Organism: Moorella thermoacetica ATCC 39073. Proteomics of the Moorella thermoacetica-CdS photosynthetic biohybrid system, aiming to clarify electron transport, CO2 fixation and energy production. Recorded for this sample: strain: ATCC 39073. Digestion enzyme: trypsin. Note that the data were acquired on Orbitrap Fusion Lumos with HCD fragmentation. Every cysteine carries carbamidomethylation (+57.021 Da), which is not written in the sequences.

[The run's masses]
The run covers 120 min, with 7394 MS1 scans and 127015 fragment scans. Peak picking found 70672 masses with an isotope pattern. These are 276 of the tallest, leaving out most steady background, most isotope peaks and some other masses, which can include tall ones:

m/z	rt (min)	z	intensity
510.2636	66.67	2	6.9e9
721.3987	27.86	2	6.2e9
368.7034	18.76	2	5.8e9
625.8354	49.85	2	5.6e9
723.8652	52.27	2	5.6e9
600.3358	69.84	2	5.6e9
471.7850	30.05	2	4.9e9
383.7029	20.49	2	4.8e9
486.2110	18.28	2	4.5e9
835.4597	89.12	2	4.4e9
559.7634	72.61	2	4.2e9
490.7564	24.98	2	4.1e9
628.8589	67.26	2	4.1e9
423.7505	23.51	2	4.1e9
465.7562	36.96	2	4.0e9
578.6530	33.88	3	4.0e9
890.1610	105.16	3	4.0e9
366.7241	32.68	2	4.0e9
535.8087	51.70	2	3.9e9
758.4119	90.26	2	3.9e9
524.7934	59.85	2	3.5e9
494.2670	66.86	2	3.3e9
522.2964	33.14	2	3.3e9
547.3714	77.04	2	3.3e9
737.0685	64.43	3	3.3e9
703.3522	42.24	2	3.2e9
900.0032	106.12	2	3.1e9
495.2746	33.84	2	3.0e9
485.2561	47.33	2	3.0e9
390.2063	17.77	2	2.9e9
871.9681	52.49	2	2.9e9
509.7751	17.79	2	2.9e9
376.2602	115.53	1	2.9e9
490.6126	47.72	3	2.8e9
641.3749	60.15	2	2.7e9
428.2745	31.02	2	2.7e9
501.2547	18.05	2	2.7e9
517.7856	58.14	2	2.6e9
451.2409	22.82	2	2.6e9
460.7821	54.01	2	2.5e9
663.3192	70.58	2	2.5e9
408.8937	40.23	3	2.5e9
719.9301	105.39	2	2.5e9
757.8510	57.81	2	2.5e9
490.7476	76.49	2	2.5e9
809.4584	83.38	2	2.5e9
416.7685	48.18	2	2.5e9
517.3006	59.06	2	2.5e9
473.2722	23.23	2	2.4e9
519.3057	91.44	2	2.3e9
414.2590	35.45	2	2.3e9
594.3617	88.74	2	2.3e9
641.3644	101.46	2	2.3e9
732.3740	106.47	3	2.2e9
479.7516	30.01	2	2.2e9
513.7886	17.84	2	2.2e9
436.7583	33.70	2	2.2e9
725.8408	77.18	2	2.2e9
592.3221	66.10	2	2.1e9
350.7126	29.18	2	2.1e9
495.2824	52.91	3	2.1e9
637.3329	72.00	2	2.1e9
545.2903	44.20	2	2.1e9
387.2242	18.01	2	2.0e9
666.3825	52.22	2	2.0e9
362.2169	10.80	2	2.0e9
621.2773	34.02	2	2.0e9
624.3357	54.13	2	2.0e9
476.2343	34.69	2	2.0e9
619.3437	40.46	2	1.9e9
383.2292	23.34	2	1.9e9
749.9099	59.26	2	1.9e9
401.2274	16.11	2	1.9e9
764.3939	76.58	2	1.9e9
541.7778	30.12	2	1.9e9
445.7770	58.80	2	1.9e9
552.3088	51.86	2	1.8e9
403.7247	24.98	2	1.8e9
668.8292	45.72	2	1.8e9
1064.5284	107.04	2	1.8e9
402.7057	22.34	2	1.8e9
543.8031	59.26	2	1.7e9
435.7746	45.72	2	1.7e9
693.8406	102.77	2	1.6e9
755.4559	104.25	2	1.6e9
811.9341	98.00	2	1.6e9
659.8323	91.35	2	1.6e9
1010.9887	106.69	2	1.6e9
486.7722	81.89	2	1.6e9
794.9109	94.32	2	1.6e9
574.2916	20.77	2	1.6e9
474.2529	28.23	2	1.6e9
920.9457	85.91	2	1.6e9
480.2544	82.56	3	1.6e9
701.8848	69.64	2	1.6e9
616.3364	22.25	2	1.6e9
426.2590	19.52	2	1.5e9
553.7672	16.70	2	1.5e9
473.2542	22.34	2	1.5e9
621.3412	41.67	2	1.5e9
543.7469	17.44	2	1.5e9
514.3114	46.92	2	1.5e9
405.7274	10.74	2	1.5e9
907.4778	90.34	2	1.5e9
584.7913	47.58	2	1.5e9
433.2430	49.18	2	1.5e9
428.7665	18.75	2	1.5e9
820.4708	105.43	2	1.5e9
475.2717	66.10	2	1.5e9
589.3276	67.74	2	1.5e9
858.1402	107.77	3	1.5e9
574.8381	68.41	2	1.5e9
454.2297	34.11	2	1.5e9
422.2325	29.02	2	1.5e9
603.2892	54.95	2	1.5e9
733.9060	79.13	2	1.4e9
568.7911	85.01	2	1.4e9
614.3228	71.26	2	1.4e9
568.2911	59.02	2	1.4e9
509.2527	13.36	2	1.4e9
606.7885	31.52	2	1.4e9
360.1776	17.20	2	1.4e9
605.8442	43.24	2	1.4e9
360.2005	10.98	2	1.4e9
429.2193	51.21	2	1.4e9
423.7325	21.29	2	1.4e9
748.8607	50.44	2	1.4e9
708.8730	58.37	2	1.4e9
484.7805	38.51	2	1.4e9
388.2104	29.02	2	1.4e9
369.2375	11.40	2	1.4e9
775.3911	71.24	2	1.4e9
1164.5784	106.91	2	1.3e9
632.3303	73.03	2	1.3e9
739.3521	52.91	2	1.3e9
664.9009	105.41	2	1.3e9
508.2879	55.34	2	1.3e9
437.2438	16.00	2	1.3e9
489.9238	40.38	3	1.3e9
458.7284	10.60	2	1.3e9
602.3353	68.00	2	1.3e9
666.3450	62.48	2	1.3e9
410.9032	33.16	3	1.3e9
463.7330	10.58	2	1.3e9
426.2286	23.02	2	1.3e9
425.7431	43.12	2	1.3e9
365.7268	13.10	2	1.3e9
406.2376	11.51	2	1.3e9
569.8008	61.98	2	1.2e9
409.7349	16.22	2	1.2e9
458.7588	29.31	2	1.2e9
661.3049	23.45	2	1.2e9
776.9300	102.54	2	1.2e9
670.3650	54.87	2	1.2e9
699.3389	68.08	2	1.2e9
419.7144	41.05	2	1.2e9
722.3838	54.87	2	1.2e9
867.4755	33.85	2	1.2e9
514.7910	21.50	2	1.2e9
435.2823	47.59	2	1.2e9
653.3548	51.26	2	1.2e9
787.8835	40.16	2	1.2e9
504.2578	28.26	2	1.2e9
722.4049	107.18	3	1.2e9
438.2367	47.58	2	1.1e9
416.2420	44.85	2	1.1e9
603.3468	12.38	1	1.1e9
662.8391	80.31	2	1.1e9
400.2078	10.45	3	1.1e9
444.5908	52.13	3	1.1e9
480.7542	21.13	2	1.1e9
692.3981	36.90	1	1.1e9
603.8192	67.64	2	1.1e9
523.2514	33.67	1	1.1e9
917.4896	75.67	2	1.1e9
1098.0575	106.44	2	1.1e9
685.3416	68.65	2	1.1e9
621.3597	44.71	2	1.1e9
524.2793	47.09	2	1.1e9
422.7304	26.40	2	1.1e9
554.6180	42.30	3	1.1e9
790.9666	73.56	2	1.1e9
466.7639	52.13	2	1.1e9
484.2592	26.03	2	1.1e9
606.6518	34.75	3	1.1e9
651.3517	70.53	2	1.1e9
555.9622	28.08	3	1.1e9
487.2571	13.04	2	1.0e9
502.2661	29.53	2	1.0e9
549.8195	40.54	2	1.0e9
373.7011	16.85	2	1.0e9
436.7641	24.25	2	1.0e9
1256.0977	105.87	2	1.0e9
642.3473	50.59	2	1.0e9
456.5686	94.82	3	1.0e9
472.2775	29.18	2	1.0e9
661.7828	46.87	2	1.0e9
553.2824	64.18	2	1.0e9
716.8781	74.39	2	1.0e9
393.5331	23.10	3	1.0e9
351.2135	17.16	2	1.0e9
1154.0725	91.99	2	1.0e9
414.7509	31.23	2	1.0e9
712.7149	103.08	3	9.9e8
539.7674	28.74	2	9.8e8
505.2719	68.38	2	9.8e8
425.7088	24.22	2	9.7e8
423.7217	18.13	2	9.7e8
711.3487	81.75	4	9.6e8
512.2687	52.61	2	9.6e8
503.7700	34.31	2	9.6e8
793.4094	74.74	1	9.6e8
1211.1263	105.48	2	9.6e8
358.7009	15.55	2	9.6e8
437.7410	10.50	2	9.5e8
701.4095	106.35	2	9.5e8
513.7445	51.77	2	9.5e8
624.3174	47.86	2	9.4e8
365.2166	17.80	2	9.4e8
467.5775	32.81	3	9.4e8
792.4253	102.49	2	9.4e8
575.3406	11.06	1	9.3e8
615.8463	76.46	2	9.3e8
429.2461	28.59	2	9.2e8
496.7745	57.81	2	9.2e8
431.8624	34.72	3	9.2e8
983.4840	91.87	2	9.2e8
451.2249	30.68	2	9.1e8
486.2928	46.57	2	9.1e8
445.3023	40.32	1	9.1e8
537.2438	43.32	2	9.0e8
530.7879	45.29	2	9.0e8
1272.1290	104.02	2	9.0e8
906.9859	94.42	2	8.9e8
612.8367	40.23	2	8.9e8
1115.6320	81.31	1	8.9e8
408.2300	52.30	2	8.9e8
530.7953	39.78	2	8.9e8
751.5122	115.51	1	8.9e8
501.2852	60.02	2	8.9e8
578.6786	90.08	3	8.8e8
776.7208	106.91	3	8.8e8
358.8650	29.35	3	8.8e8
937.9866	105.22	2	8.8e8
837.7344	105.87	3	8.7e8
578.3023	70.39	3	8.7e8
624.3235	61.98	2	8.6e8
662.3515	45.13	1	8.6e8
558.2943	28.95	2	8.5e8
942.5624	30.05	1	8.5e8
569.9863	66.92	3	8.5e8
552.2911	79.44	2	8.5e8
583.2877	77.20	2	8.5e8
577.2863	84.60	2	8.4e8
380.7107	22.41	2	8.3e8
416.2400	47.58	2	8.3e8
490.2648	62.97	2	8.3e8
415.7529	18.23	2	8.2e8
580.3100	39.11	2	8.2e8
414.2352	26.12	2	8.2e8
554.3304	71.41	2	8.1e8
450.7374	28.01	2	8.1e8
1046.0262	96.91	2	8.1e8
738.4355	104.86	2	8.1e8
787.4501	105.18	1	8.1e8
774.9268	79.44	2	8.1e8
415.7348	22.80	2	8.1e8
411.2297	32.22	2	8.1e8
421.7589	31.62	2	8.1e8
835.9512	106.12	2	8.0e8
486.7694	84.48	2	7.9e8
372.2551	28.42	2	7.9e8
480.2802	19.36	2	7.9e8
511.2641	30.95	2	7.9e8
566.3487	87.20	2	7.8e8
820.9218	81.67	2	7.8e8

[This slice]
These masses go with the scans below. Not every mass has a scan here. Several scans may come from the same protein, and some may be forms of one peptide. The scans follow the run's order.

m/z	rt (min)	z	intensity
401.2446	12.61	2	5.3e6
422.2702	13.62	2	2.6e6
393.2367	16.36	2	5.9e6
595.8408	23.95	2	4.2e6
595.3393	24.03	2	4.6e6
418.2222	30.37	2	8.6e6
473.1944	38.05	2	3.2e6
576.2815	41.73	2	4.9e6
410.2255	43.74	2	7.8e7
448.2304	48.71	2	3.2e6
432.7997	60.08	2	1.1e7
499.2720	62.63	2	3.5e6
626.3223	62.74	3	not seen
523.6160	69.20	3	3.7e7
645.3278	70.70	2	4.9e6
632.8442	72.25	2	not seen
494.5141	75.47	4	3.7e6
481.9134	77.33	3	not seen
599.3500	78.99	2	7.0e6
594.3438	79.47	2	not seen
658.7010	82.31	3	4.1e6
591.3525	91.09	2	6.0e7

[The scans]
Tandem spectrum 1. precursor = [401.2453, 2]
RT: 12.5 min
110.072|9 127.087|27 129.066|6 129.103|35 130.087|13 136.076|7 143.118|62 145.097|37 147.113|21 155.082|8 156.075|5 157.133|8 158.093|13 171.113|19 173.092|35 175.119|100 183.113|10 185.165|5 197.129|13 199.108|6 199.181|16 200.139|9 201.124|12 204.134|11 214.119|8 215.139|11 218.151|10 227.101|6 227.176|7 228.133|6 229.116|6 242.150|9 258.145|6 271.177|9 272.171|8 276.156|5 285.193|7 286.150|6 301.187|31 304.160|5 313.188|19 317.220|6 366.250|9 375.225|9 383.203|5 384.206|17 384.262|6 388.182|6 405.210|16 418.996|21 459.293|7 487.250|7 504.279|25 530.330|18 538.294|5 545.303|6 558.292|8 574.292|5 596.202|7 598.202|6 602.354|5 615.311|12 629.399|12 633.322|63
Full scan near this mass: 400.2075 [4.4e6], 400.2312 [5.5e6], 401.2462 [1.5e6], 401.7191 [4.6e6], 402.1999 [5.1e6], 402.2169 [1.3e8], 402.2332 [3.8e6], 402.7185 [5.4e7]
Sequences that fit:
1. TAVAAAVAK (confidence 0.99)
Source protein: Peptidase U32 (Moth_1712, Q2RHS5)
Fragment assignments: y1 147.113, y2 218.151, y3 317.220, y5 459.293, y6 530.330, y7 629.399, b2 173.092, y1-H2O 129.103, y1-NH3 130.087, y2-H2O 200.139, y2-NH3 201.124, b2-H2O 155.082, a2 145.097

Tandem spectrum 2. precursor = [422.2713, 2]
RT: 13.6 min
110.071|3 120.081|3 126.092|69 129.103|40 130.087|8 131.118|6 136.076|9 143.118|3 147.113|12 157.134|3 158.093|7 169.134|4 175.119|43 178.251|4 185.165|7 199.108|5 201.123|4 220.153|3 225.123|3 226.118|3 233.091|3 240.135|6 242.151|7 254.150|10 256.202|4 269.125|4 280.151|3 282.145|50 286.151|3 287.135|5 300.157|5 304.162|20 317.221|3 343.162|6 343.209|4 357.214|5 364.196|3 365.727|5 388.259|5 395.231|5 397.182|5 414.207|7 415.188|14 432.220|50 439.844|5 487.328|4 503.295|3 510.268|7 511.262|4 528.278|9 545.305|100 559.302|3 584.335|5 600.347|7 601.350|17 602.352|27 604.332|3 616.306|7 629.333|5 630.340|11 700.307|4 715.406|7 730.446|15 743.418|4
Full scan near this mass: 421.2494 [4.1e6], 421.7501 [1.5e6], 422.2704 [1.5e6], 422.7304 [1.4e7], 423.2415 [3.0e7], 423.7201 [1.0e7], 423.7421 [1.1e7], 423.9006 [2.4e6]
Sequences that fit:
1. IKDVAGIK (confidence 0.90)
Source protein: 4Fe-4S ferredoxin, iron-sulfur binding protein (Moth_0809, Q2RKB2)
Fragment assignments: y1 147.113, y3 317.221, y4 388.259, y5 487.328, y6 602.352, y7 730.446, y7²⁺ 365.727, b3 357.214, b6 584.335, y1-H2O 129.103, y1-NH3 130.087

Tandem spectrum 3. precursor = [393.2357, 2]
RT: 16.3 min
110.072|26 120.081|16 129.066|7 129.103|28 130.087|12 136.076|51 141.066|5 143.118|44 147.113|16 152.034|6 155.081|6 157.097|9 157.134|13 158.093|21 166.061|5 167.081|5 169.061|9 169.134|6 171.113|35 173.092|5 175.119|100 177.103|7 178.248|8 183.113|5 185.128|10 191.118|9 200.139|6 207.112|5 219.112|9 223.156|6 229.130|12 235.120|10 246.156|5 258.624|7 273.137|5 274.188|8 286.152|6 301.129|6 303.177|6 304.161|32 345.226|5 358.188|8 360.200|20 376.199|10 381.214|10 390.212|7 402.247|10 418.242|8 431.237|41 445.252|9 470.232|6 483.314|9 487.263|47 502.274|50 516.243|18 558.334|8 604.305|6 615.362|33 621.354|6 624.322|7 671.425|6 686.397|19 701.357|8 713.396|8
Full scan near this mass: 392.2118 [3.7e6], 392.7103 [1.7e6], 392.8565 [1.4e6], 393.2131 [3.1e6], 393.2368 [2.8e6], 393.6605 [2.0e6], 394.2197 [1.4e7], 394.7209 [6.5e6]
Sequences that fit:
1. VALAAGAGR (confidence 0.98)
Source protein: Peptidase U32 (Moth_1712, Q2RHS5)
Fragment assignments: y1 175.119, y3 303.177, y4 360.200, y5 431.237, y6 502.274, y7 615.362, y8 686.397, b2 171.113, y1-NH3 158.093, y3-NH3 286.152, a2 143.118

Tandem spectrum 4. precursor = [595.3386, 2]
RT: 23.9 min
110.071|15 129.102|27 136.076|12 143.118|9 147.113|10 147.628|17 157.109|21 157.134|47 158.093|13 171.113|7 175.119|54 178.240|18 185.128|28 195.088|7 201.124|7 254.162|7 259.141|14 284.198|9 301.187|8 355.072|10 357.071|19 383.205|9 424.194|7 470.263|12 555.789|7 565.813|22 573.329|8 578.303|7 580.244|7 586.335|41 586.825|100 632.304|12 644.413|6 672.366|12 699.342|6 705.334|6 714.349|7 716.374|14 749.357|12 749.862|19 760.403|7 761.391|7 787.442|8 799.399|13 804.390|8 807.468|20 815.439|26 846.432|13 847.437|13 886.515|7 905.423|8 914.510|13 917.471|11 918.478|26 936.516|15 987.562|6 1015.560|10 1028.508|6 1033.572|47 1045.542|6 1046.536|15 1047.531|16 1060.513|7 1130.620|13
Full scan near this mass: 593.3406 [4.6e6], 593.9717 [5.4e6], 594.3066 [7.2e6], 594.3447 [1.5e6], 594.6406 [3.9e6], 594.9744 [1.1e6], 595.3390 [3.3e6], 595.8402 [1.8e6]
Sequences that fit:
1. RPEYVAVVTR (confidence 0.99)
Source protein: Peptidase U32 (Moth_1712, Q2RHS5)
Fragment assignments: y1 175.119, y6 644.413, y7 807.468, y8 936.516, y9 1033.572, b2 254.162, b3 383.205, b6 716.374, b7 815.439, b8 914.510, b9 1015.560, y1-H2O 157.109, y1-NH3 158.093, y2-NH3 259.141, b6-NH3 699.342, a8 886.515, a9 987.562, precursor-H2O²⁺ 586.335, precursor-NH3²⁺ 586.825, internal-VA-CO 143.118, internal-VA 171.113, internal-VT 201.124, imm(Y) 136.076
Likely co-fragmented peptide: ALVAGEGHQASSPSEAIR (3+, m/z 593.97): b2 185.128, b3 284.198, y6 672.366, y8 846.432, y9 917.471

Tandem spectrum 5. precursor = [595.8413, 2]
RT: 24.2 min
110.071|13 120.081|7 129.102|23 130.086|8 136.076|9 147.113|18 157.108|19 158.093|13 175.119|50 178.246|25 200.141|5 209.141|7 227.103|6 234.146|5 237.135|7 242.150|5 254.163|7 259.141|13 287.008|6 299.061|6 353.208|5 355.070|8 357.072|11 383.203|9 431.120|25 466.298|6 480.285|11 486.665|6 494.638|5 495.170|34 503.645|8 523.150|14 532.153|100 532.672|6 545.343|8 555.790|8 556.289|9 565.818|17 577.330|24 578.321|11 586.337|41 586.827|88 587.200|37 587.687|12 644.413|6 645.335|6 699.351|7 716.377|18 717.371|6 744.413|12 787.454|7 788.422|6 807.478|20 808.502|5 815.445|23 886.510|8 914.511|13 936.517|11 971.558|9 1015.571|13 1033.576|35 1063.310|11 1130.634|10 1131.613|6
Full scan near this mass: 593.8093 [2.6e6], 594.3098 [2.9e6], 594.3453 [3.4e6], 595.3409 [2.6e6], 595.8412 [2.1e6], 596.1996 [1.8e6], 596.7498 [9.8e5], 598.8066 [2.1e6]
Sequences that fit:
1. RPEYVAVVTR as its M+1 isotope (confidence 0.99)
Source protein: Peptidase U32 (Moth_1712, Q2RHS5)
Fragment assignments: y1 175.119, y5 545.343, y6 644.413, y7 807.478, y8 936.517, y9 1033.576, b2 254.163, b3 383.203, b5 645.335, b6 716.377, b7 815.445, b8 914.511, b9 1015.571, y1-H2O 157.108, y1-NH3 158.093, y2-NH3 259.141, b2-NH3 237.135, b6-NH3 699.351, a7 787.454, precursor-H2O²⁺ 586.337, precursor-NH3²⁺ 586.827, internal-PE 227.103, imm(Y) 136.076

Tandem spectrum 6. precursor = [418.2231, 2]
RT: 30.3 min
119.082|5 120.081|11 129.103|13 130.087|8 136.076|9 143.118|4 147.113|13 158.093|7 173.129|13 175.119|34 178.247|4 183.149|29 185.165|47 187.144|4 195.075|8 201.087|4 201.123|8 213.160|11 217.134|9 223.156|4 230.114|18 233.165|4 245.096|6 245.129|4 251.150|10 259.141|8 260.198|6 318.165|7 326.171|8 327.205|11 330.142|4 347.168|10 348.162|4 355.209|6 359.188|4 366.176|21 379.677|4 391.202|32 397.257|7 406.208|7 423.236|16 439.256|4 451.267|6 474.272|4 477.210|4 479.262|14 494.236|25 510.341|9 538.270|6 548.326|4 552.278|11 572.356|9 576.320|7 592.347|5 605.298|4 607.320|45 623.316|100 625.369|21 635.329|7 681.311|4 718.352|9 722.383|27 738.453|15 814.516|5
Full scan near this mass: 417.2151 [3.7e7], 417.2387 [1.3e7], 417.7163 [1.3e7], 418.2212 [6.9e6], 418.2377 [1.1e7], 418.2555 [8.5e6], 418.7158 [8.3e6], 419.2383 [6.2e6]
Sequences that fit:
1. ISPFPM(+15.99)K (confidence 0.90)
Source protein: 4Fe-4S ferredoxin, iron-sulfur binding protein (Moth_0809, Q2RKB2)
Fragment assignments: y1 147.113, y3 391.202, y4 538.270, y5 635.329, y5²⁺ 318.165, b2 201.123, y1-H2O 129.103, y1-NH3 130.087, y3-CH4SO 327.205, y4-CH4SO 474.272, a2 173.129, imm(F) 120.081
Likely co-fragmented peptide: IVAEFTR (2+, m/z 418.24): y1 175.119, b2 213.160, y3 423.236, y4 552.278, y5 623.316, y6 722.383

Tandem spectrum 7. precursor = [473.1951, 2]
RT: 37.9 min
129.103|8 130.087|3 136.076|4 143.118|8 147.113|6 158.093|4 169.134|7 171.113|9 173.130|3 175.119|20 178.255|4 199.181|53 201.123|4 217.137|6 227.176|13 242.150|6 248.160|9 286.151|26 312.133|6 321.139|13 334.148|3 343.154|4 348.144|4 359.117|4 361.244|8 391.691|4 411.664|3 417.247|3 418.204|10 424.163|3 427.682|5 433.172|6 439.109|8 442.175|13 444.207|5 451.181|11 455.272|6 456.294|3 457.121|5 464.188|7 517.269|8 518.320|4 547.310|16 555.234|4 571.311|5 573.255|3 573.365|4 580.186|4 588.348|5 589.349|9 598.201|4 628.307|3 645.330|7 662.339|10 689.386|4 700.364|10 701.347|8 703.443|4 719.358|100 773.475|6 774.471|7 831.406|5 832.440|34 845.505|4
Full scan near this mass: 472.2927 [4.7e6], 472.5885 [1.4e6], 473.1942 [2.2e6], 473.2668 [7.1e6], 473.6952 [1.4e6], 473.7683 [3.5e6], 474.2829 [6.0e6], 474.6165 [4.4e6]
Sequences that fit: unidentified
Part of the spectrum fits: ILGDGELTK (2+, m/z 473.27): y1 147.113, b2 227.176, y2 248.160, y3 361.244, y5 547.310, y6 662.339, y7 719.358, y8 832.440

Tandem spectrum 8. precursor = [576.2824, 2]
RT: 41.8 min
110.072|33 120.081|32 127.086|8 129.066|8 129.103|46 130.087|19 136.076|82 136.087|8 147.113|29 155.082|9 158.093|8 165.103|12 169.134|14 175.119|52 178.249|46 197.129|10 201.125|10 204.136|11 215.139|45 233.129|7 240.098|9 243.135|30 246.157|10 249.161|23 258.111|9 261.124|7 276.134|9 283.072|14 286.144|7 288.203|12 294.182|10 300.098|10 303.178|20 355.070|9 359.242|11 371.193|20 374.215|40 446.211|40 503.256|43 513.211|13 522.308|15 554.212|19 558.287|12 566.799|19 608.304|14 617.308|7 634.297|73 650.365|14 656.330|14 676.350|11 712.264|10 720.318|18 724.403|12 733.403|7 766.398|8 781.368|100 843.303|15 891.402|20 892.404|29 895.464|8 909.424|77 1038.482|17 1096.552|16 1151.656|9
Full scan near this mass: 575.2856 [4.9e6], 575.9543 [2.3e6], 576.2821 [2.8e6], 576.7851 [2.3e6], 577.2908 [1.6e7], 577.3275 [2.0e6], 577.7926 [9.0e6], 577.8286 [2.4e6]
Sequences that fit:
1. LEQFMEAGAR (confidence 0.99)
Source protein: Peptidase U32 (Moth_1712, Q2RHS5)
Fragment assignments: y1 175.119, y2 246.157, y3 303.178, y4 374.215, y5 503.256, y6 634.297, y7 781.368, y8 909.424, b2 243.135, b3 371.193, y1-NH3 158.093, y8-NH3 892.404, y8-H2O²⁺ 446.211, a2 215.139, internal-AG 129.066, internal-EQ-H2O 240.098, internal-EQ 258.111, internal-QF 276.134, imm(F) 120.081

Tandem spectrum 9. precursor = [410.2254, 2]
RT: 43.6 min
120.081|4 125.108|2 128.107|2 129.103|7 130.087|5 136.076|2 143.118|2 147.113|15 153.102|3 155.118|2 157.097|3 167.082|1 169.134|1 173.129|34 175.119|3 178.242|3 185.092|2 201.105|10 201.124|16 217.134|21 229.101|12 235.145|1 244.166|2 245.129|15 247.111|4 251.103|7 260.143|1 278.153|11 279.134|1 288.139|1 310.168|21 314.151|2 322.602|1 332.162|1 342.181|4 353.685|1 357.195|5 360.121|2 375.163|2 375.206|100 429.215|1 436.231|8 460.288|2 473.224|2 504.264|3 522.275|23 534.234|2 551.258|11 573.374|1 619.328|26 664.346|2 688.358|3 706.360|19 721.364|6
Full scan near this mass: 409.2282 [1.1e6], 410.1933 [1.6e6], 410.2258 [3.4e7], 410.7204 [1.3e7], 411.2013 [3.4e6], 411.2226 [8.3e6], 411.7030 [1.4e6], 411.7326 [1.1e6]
Relative to scan 6, this peptide measures about 16.00 Da lighter. The peaks in common include that scan's b2 and y1. Moved by the same mass, divided by the ion's charge: that scan's y3 to 375.206, y4 to 522.275, y5 to 619.328, y5²⁺ to 310.168.
Sequences that fit:
1. ISPFPMK (confidence 0.99)
Source protein: 4Fe-4S ferredoxin, iron-sulfur binding protein (Moth_0809, Q2RKB2)
Fragment assignments: y1 147.113, y2 278.153, y3 375.206, y4 522.275, y5 619.328, y5²⁺ 310.168, y6 706.360, y6²⁺ 353.685, b2 201.124, y1-H2O 129.103, y1-NH3 130.087, y2-H2O 260.143, y3-H2O 357.195, y4-H2O 504.264, a2 173.129, internal-SP-CO 157.097, internal-SP-H2O 167.082, internal-SP 185.092, internal-PM-CO 201.105, internal-PF-CO 217.134, internal-PM 229.101, internal-PF 245.129, internal-SPF-H2O 314.151, internal-SPF 332.162, internal-PFP 342.181, internal-SPFP 429.215, internal-PFPM 473.224, imm(F) 120.081

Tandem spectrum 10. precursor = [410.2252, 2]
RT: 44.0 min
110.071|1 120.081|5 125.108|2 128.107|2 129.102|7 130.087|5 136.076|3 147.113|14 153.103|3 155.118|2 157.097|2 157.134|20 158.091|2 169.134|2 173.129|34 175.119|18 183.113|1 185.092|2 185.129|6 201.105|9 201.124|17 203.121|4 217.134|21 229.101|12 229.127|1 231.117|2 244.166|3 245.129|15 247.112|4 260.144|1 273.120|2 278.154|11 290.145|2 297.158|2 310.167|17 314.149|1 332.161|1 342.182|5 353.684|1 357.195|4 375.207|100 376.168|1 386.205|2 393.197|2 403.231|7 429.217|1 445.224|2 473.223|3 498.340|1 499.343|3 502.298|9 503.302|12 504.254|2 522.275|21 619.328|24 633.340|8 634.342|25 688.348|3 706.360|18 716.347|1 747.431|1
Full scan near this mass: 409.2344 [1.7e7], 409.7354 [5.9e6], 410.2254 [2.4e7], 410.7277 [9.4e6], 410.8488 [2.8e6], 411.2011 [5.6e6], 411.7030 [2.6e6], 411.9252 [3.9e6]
Same precursor as scan 9 and at about the same time. The peaks in common include scan 9's y1, y2, y3, y4, y5, y5²⁺, y6 and y6²⁺.
Sequences that fit:
1. ISPFPMK (confidence 0.99)
Source protein: 4Fe-4S ferredoxin, iron-sulfur binding protein (Moth_0809, Q2RKB2)
Fragment assignments: y1 147.113, y2 278.154, y3 375.207, y4 522.275, y5 619.328, y5²⁺ 310.167, y6 706.360, y6²⁺ 353.684, b2 201.124, y1-H2O 129.102, y1-NH3 130.087, y2-H2O 260.144, y3-H2O 357.195, y6-H2O 688.348, b2-H2O 183.113, a2 173.129, internal-SP-CO 157.097, internal-SP 185.092, internal-PM-CO 201.105, internal-PF-CO 217.134, internal-PM 229.101, internal-PF 245.129, internal-SPF-H2O 314.149, internal-SPF 332.161, internal-PFP 342.182, internal-FPM 376.168, internal-SPFP 429.217, internal-PFPM 473.223, imm(F) 120.081

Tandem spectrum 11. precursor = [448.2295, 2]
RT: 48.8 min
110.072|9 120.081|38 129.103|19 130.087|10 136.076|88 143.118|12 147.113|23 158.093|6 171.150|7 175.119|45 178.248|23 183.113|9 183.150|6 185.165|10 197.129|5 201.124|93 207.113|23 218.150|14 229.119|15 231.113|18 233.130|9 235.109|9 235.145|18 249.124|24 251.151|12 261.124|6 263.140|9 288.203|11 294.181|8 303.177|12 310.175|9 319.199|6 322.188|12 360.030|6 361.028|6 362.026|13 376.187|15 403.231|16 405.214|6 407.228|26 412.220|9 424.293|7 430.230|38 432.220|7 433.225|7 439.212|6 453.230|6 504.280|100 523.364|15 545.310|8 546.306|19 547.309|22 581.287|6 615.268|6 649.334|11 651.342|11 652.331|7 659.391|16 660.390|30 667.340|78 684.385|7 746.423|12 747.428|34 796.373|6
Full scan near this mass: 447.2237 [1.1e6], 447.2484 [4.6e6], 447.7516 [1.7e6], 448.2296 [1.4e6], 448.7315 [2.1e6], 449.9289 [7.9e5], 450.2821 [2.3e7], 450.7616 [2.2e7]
Sequences that fit:
1. DLYTLDR (confidence 0.65)
2. none of these (confidence 0.35)
Source protein: Peptidase U32 (Moth_1712, Q2RHS5), if the peptide is right
Fragment assignments: y1 175.119, y3 403.231, y4 504.280, y5 667.340, b2 229.119, y1-NH3 158.093, y5-H2O 649.334, a2 201.124, imm(Y) 136.076

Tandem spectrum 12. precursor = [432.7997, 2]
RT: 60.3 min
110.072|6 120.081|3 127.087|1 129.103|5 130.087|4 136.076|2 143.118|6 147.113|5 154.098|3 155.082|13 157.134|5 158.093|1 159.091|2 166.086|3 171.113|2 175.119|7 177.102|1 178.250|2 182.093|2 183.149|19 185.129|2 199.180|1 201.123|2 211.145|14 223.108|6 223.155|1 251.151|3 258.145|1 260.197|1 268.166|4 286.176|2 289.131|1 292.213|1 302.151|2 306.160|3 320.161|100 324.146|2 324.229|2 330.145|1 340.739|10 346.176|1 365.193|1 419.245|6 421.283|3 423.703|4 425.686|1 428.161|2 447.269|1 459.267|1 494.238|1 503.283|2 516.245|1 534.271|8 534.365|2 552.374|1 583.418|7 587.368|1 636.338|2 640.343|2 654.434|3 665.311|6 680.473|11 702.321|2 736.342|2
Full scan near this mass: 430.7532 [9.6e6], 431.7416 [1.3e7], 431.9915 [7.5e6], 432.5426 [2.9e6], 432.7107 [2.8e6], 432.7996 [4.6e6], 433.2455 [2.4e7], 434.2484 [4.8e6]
Sequences that fit:
1. LAPPLLLK (confidence 0.30)
2. none of these (confidence 0.70)
Source protein: 4Fe-4S ferredoxin, iron-sulfur binding protein (Moth_0809, Q2RKB2), if the peptide is right
Fragment assignments: y1 147.113, y2 260.197, y5 583.418, y5²⁺ 292.213, y6 680.473, y6²⁺ 340.739, b2 185.129, y1-H2O 129.103, y1-NH3 130.087, a2 157.134

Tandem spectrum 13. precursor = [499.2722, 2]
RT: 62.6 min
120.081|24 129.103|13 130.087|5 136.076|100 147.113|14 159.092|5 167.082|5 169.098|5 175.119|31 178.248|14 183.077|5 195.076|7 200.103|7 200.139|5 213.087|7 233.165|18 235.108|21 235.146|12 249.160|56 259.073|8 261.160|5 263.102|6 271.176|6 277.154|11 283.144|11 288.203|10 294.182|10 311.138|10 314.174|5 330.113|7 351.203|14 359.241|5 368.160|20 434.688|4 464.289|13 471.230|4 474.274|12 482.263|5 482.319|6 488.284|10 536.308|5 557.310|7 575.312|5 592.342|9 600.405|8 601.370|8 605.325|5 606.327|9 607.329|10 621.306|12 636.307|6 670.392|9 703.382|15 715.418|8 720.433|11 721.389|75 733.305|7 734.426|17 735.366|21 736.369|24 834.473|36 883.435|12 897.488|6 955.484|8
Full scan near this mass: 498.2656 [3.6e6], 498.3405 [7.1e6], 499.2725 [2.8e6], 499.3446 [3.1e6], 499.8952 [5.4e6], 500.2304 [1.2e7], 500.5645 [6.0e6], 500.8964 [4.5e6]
Sequences that fit:
1. YLEQLGFK (confidence 0.99)
Source protein: Peptidase U32 (Moth_1712, Q2RHS5)
Fragment assignments: y1 147.113, y2 294.182, y3 351.203, y4 464.289, y5 592.342, y6 721.389, y7 834.473, b2 277.154, y1-H2O 129.103, y1-NH3 130.087, y6-H2O 703.382, a2 249.160, imm(F) 120.081, imm(Y) 136.076

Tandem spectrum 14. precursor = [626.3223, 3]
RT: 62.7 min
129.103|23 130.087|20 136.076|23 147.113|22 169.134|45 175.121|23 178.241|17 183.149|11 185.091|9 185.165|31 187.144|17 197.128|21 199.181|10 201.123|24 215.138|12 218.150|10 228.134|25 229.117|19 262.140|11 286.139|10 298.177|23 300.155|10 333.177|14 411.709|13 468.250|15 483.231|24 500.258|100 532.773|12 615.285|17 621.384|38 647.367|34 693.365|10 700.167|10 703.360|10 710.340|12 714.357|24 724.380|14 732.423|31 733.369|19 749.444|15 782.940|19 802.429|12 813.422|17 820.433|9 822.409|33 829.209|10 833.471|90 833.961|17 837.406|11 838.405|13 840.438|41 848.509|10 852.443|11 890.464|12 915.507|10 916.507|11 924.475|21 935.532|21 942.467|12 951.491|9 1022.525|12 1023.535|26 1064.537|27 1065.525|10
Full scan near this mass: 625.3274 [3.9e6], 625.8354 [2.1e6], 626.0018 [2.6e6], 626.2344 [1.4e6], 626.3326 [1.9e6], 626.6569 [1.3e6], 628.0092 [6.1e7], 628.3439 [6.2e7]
Sequences that fit:
1. GRPGDPLELEVVDPGGNR (confidence 0.99)
Source protein: Peptidase U32 (Moth_1712, Q2RHS5)
Fragment assignments: y1 175.121, y5 500.258, y6 615.285, y7 714.357, y8 813.422, y9 942.467, b5 483.231, b7 693.365, b8 822.409, b8²⁺ 411.709, b9²⁺ 468.250, b10 1064.537, b10²⁺ 532.773

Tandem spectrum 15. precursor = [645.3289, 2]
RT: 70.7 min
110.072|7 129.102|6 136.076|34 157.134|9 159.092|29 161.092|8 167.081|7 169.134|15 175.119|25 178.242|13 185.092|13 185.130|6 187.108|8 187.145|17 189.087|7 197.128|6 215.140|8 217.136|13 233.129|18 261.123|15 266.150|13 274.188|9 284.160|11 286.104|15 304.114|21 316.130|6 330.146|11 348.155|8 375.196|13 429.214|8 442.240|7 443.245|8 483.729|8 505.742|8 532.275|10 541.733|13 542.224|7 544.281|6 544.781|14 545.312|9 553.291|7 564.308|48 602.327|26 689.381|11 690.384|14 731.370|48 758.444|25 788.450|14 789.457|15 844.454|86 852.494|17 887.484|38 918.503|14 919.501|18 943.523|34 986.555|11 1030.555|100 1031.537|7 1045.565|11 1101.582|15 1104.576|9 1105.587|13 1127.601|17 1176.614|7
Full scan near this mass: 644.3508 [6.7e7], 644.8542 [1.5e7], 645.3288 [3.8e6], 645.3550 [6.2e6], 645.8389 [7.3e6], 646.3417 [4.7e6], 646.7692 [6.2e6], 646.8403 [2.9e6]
Sequences that fit:
1. TSDVELLEEVR (confidence 0.90)
Source protein: Peptidase U32 (Moth_1712, Q2RHS5)
Fragment assignments: y1 175.119, y2 274.188, y4 532.275, y6 758.444, y7 887.484, y8 986.555, y9 1101.582, b2 189.087, b3 304.114, b3-H2O 286.104, a2 161.092
Likely co-fragmented peptide: YPSVLENLAER (2+, m/z 645.84): b2 261.123, b3 348.155, y5 602.327, y6 731.370, y7 844.454, y8 943.523, y9 1030.555, y10 1127.601

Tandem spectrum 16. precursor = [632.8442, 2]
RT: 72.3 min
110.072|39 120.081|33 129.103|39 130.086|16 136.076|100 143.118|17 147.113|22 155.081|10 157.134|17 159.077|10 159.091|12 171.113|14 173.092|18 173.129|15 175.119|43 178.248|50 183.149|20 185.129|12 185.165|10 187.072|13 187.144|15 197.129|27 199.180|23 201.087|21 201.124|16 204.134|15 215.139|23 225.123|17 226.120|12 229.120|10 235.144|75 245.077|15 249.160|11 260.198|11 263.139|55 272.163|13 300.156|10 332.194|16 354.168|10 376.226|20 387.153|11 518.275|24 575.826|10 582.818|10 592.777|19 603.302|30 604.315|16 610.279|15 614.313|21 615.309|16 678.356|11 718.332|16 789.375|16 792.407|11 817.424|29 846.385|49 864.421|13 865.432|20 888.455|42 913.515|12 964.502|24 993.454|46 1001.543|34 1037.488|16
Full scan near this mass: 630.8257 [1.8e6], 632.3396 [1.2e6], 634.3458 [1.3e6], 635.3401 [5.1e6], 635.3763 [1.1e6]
Sequences that fit:
1. VYLAGEIWQGK as its M+1 isotope (confidence 0.99)
Source protein: Peptidase U32 (Moth_1712, Q2RHS5)
Fragment assignments: y1 147.113, y2 204.134, y3 332.194, y4 518.275, y7 817.424, y8 888.455, y9 1001.543, b2 263.139, b3 376.226, y1-H2O 129.103, y1-NH3 130.086, b6-H2O 615.309, a2 235.144, internal-GEI 300.156, imm(Y) 136.076, imm(W) 159.091

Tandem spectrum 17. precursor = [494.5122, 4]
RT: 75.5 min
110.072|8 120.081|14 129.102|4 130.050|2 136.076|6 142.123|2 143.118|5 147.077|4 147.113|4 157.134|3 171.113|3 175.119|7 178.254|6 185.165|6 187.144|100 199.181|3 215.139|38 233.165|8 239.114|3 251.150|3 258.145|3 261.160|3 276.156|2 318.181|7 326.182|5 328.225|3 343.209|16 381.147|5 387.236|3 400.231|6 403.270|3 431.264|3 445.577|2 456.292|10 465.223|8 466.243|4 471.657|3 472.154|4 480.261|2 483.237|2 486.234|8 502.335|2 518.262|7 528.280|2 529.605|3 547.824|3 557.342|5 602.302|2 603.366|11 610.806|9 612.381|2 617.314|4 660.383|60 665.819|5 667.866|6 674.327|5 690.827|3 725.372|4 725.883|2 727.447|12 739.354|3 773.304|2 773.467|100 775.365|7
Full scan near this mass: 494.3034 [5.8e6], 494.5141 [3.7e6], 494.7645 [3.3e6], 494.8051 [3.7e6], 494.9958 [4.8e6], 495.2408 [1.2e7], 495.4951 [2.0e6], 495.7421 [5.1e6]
Sequences that fit: no reliable match
Part of the spectrum fits: TILGFIPAR (2+, m/z 494.30): y1 175.119, b2 215.139, b3 328.225, y3 343.209, y4 456.292, y6 660.383, y7 773.467

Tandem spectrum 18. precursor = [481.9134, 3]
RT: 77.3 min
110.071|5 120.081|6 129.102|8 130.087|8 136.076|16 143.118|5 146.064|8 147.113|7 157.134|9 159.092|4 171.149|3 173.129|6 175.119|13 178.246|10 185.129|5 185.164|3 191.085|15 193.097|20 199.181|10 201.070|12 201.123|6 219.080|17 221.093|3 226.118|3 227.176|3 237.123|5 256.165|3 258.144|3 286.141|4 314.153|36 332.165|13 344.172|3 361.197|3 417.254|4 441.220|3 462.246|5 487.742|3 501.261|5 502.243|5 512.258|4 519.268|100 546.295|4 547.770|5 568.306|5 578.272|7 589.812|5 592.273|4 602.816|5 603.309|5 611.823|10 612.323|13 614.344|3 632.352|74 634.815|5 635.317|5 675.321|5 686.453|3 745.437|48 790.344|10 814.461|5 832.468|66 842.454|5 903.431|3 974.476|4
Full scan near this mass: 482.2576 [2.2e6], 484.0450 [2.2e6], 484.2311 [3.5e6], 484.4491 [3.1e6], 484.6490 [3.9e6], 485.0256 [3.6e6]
Sequences that fit:
1. DGILAALDYAHER (confidence 0.90)
Source protein: Peptidase U32 (Moth_1712, Q2RHS5)
Fragment assignments: y1 175.119, y3 441.220, y4 512.258, y5 675.321, y6 790.344, y7 903.431, y8 974.476, y8²⁺ 487.742, b3 286.141, b12²⁺ 635.317, a3 258.144, imm(H) 110.071, imm(Y) 136.076

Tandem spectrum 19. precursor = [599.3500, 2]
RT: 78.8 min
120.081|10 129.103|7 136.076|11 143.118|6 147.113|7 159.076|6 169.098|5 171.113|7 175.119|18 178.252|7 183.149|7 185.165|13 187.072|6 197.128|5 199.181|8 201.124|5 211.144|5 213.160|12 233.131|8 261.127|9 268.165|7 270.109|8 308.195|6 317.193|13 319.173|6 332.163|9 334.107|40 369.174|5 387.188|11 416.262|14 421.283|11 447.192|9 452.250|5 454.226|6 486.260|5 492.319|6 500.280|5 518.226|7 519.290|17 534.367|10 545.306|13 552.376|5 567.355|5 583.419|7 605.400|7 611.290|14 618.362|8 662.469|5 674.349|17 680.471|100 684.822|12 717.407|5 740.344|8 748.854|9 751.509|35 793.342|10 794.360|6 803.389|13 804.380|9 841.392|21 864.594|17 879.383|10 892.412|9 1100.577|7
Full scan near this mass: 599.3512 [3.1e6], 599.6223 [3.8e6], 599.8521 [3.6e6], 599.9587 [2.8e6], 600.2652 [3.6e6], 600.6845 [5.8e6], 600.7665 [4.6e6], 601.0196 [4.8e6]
Sequences that fit:
1. DAM(+15.99)LAPPLLLK (confidence 0.99)
Source protein: 4Fe-4S ferredoxin, iron-sulfur binding protein (Moth_0809, Q2RKB2)
Fragment assignments: y1 147.113, y5 583.419, y6 680.471, y7 751.509, y8 864.594, b2 187.072, b3 334.107, b4 447.192, b5 518.226, y1-H2O 129.103, b3-CH4SO 270.109, a2 159.076, precursor-CH4SO²⁺ 567.355, internal-PPL 308.195, internal-AM(+15.99)L 332.163, internal-PPLL 421.283, internal-PPLLL 534.367

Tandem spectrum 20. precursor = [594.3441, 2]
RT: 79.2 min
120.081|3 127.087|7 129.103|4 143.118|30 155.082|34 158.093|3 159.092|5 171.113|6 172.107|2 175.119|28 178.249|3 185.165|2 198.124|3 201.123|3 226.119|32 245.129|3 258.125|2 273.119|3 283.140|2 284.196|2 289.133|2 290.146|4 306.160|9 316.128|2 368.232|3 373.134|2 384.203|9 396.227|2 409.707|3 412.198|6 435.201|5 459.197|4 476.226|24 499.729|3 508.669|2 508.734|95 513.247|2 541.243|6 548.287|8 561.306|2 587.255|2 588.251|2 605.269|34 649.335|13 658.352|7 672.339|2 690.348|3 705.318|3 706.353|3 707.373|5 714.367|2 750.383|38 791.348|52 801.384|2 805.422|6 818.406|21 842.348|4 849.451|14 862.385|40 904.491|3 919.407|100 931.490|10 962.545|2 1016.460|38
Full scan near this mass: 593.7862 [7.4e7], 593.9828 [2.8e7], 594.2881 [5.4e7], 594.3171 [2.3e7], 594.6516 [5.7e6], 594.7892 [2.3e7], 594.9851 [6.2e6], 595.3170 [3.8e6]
Sequences that fit:
1. LGLVFPVATDR (confidence 0.85)
2. none of these (confidence 0.15)
Source protein: Peptidase U32 (Moth_1712, Q2RHS5)
Fragment assignments: y1 175.119, y2 290.146, y6 658.352, y7 805.422, y8 904.491, b2 171.113, b3 284.196, y1-NH3 158.093, y2-NH3 273.119, a2 143.118, imm(F) 120.081
Likely co-fragmented peptide: LGFKDEQIVTTLEMR (3+, m/z 593.98): y2 306.160, y3 435.201, y4 548.287, b5 561.306, y5 649.335, b6 690.348, y6 750.383, b7 818.406, y7 849.451, b8 931.490

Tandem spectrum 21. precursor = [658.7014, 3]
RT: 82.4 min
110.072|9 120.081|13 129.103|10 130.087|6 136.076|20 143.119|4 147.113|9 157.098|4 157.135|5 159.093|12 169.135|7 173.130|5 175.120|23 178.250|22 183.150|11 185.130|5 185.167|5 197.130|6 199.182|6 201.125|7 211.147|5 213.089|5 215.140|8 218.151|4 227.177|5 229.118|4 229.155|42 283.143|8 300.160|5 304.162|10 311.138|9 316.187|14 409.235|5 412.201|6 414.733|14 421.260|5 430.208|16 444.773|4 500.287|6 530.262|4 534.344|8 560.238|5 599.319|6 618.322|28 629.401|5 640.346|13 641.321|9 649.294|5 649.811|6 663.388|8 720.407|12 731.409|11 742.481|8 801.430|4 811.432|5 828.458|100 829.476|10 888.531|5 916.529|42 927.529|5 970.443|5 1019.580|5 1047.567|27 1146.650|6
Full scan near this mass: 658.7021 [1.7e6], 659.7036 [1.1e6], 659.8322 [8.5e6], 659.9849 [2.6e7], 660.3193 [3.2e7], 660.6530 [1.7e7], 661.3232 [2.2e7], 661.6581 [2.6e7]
Sequences that fit:
1. LVAHLEGPVMVPLSELNR (confidence 0.99)
Source protein: Peptidase U32 (Moth_1712, Q2RHS5)
Fragment assignments: y1 175.120, y5 618.322, y6 731.409, y7 828.458, y7²⁺ 414.733, y8 927.529, b4 421.260, b5 534.344, b6 663.388, b7 720.407, b8²⁺ 409.235, b9 916.529, b10 1047.567, b11 1146.650, y7-NH3 811.432, a2 185.167, a9 888.531, a10 1019.580, internal-PV-CO 169.135, internal-LS-CO 173.130, internal-PL-CO 183.150, internal-PV 197.130, internal-LS 201.125, internal-PL 211.147, imm(H) 110.072

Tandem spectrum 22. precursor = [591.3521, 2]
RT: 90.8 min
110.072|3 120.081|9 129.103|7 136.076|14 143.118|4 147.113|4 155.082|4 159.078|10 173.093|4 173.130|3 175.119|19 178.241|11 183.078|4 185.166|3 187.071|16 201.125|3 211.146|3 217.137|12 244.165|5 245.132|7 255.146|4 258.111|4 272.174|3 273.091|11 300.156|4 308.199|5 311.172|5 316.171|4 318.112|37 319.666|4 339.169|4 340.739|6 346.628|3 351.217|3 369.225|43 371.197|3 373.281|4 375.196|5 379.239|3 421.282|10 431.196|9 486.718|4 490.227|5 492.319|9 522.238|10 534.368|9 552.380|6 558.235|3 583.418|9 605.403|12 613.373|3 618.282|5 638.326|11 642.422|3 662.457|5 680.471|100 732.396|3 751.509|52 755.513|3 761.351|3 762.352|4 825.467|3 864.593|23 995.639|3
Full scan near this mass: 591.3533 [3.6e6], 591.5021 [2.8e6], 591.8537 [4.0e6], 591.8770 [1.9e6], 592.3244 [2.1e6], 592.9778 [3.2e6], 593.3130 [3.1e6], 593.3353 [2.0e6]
Compared with scan 19, the neutral mass is about 16.00 Da lighter. The peaks in common include that scan's b2, y1, y5, y6, y7 and y8. Moved by the same mass: scan 19's b3 to 318.112, b4 to 431.196.
Sequences that fit:
1. DAMLAPPLLLK (confidence 0.99)
Source protein: 4Fe-4S ferredoxin, iron-sulfur binding protein (Moth_0809, Q2RKB2)
Fragment assignments: y1 147.113, y3 373.281, y5 583.418, y6 680.471, y6²⁺ 340.739, y7 751.509, y8 864.593, y9 995.639, b2 187.071, b3 318.112, b4 431.196, y1-H2O 129.103, a2 159.078, internal-PL 211.146, internal-ML-CO 217.137, internal-ML 245.132, internal-PPL 308.199, internal-AML 316.171, internal-PPLL 421.282, internal-PPLLL 534.368

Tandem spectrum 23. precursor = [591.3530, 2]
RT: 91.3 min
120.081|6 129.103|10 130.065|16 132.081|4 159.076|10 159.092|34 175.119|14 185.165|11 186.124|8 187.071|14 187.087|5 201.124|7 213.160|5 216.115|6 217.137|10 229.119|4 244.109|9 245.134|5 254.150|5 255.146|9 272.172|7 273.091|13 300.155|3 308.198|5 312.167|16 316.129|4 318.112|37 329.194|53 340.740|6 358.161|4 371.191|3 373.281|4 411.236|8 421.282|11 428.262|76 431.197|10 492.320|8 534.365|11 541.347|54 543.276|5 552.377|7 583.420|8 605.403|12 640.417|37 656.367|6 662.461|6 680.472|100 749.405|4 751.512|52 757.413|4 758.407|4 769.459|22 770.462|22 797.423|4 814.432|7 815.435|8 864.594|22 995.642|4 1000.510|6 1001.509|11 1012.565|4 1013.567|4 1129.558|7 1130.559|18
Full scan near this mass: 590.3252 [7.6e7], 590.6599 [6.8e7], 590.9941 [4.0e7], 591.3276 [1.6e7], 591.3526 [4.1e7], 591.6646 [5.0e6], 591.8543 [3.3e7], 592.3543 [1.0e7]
Same precursor as scan 22 and at about the same time. Shared peaks include scan 22's b4, y3, y5, y6, y6²⁺, y7, y8 and y9.
Sequences that fit:
1. DAMLAPPLLLK (confidence 0.99)
Source protein: 4Fe-4S ferredoxin, iron-sulfur binding protein (Moth_0809, Q2RKB2)
Fragment assignments: y3 373.281, y5 583.420, y6 680.472, y6²⁺ 340.740, y7 751.512, y8 864.594, y9 995.642, b2 187.071, b3 318.112, b4 431.197, y1-H2O 129.103, a2 159.076, internal-PPL 308.198, internal-PPLL 421.282, internal-PPLLL 534.365
Likely co-fragmented peptide: GKLEDLTGWEVIVGPR (3+, m/z 590.33): y1 175.119, b2 186.124, y2 272.172, y3 329.194, y4 428.262, y5 541.347, b5 543.276, y6 640.417, b6 656.367, b7 757.413, y7 769.459, b8 814.432, b9 1000.510, y9 1012.565, b10 1129.558

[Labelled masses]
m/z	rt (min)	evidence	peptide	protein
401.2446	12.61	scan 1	TAVAAAVAK	Peptidase U32 (Q2RHS5)
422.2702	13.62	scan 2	IKDVAGIK	4Fe-4S ferredoxin, iron-sulfur binding protein (Q2RKB2)
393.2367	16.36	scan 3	VALAAGAGR	Peptidase U32 (Q2RHS5)
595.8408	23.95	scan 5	RPEYVAVVTR as its M+1 isotope	Peptidase U32 (Q2RHS5)
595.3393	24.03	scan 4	RPEYVAVVTR	Peptidase U32 (Q2RHS5)
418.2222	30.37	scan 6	ISPFPM(+15.99)K	4Fe-4S ferredoxin, iron-sulfur binding protein (Q2RKB2)
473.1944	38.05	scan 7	unknown	-
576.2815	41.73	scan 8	LEQFMEAGAR	Peptidase U32 (Q2RHS5)
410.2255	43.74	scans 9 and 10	ISPFPMK	4Fe-4S ferredoxin, iron-sulfur binding protein (Q2RKB2)
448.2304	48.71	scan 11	DLYTLDR (uncertain)	Peptidase U32 (Q2RHS5), if the peptide is right
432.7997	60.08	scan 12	LAPPLLLK (only a guess)	4Fe-4S ferredoxin, iron-sulfur binding protein (Q2RKB2), if the peptide is right
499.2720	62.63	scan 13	YLEQLGFK	Peptidase U32 (Q2RHS5)
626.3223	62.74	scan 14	GRPGDPLELEVVDPGGNR	Peptidase U32 (Q2RHS5)
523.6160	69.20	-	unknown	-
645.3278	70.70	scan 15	TSDVELLEEVR	Peptidase U32 (Q2RHS5)
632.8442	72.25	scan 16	VYLAGEIWQGK as its M+1 isotope	Peptidase U32 (Q2RHS5)
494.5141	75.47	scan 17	unknown	-
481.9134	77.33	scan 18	DGILAALDYAHER	Peptidase U32 (Q2RHS5)
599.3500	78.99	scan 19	DAM(+15.99)LAPPLLLK	4Fe-4S ferredoxin, iron-sulfur binding protein (Q2RKB2)
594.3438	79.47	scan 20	LGLVFPVATDR	Peptidase U32 (Q2RHS5)
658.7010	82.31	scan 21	LVAHLEGPVMVPLSELNR	Peptidase U32 (Q2RHS5)
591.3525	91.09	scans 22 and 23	DAMLAPPLLLK	4Fe-4S ferredoxin, iron-sulfur binding protein (Q2RKB2)

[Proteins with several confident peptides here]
- Scans 1, 3, 4, 5, 8, 13, 14, 15, 16, 18, 20 and 21: 11 peptides of Peptidase U32 (Moth_1712, Q2RHS5). These scans cover residues 46-58, 129-136, 248-257, 392-402, 422-439, 444-452, 478-495, 577-596, 638-647 and 761-771 of its 862 residues. Scan 11 may belong here too.
- Scans 2, 6, 9, 10, 19, 22 and 23: 3 peptides of 4Fe-4S ferredoxin, iron-sulfur binding protein (Moth_0809, Q2RKB2). These scans cover residues 149-159 and 162-176 of its 190 residues. Scan 12 may belong here too.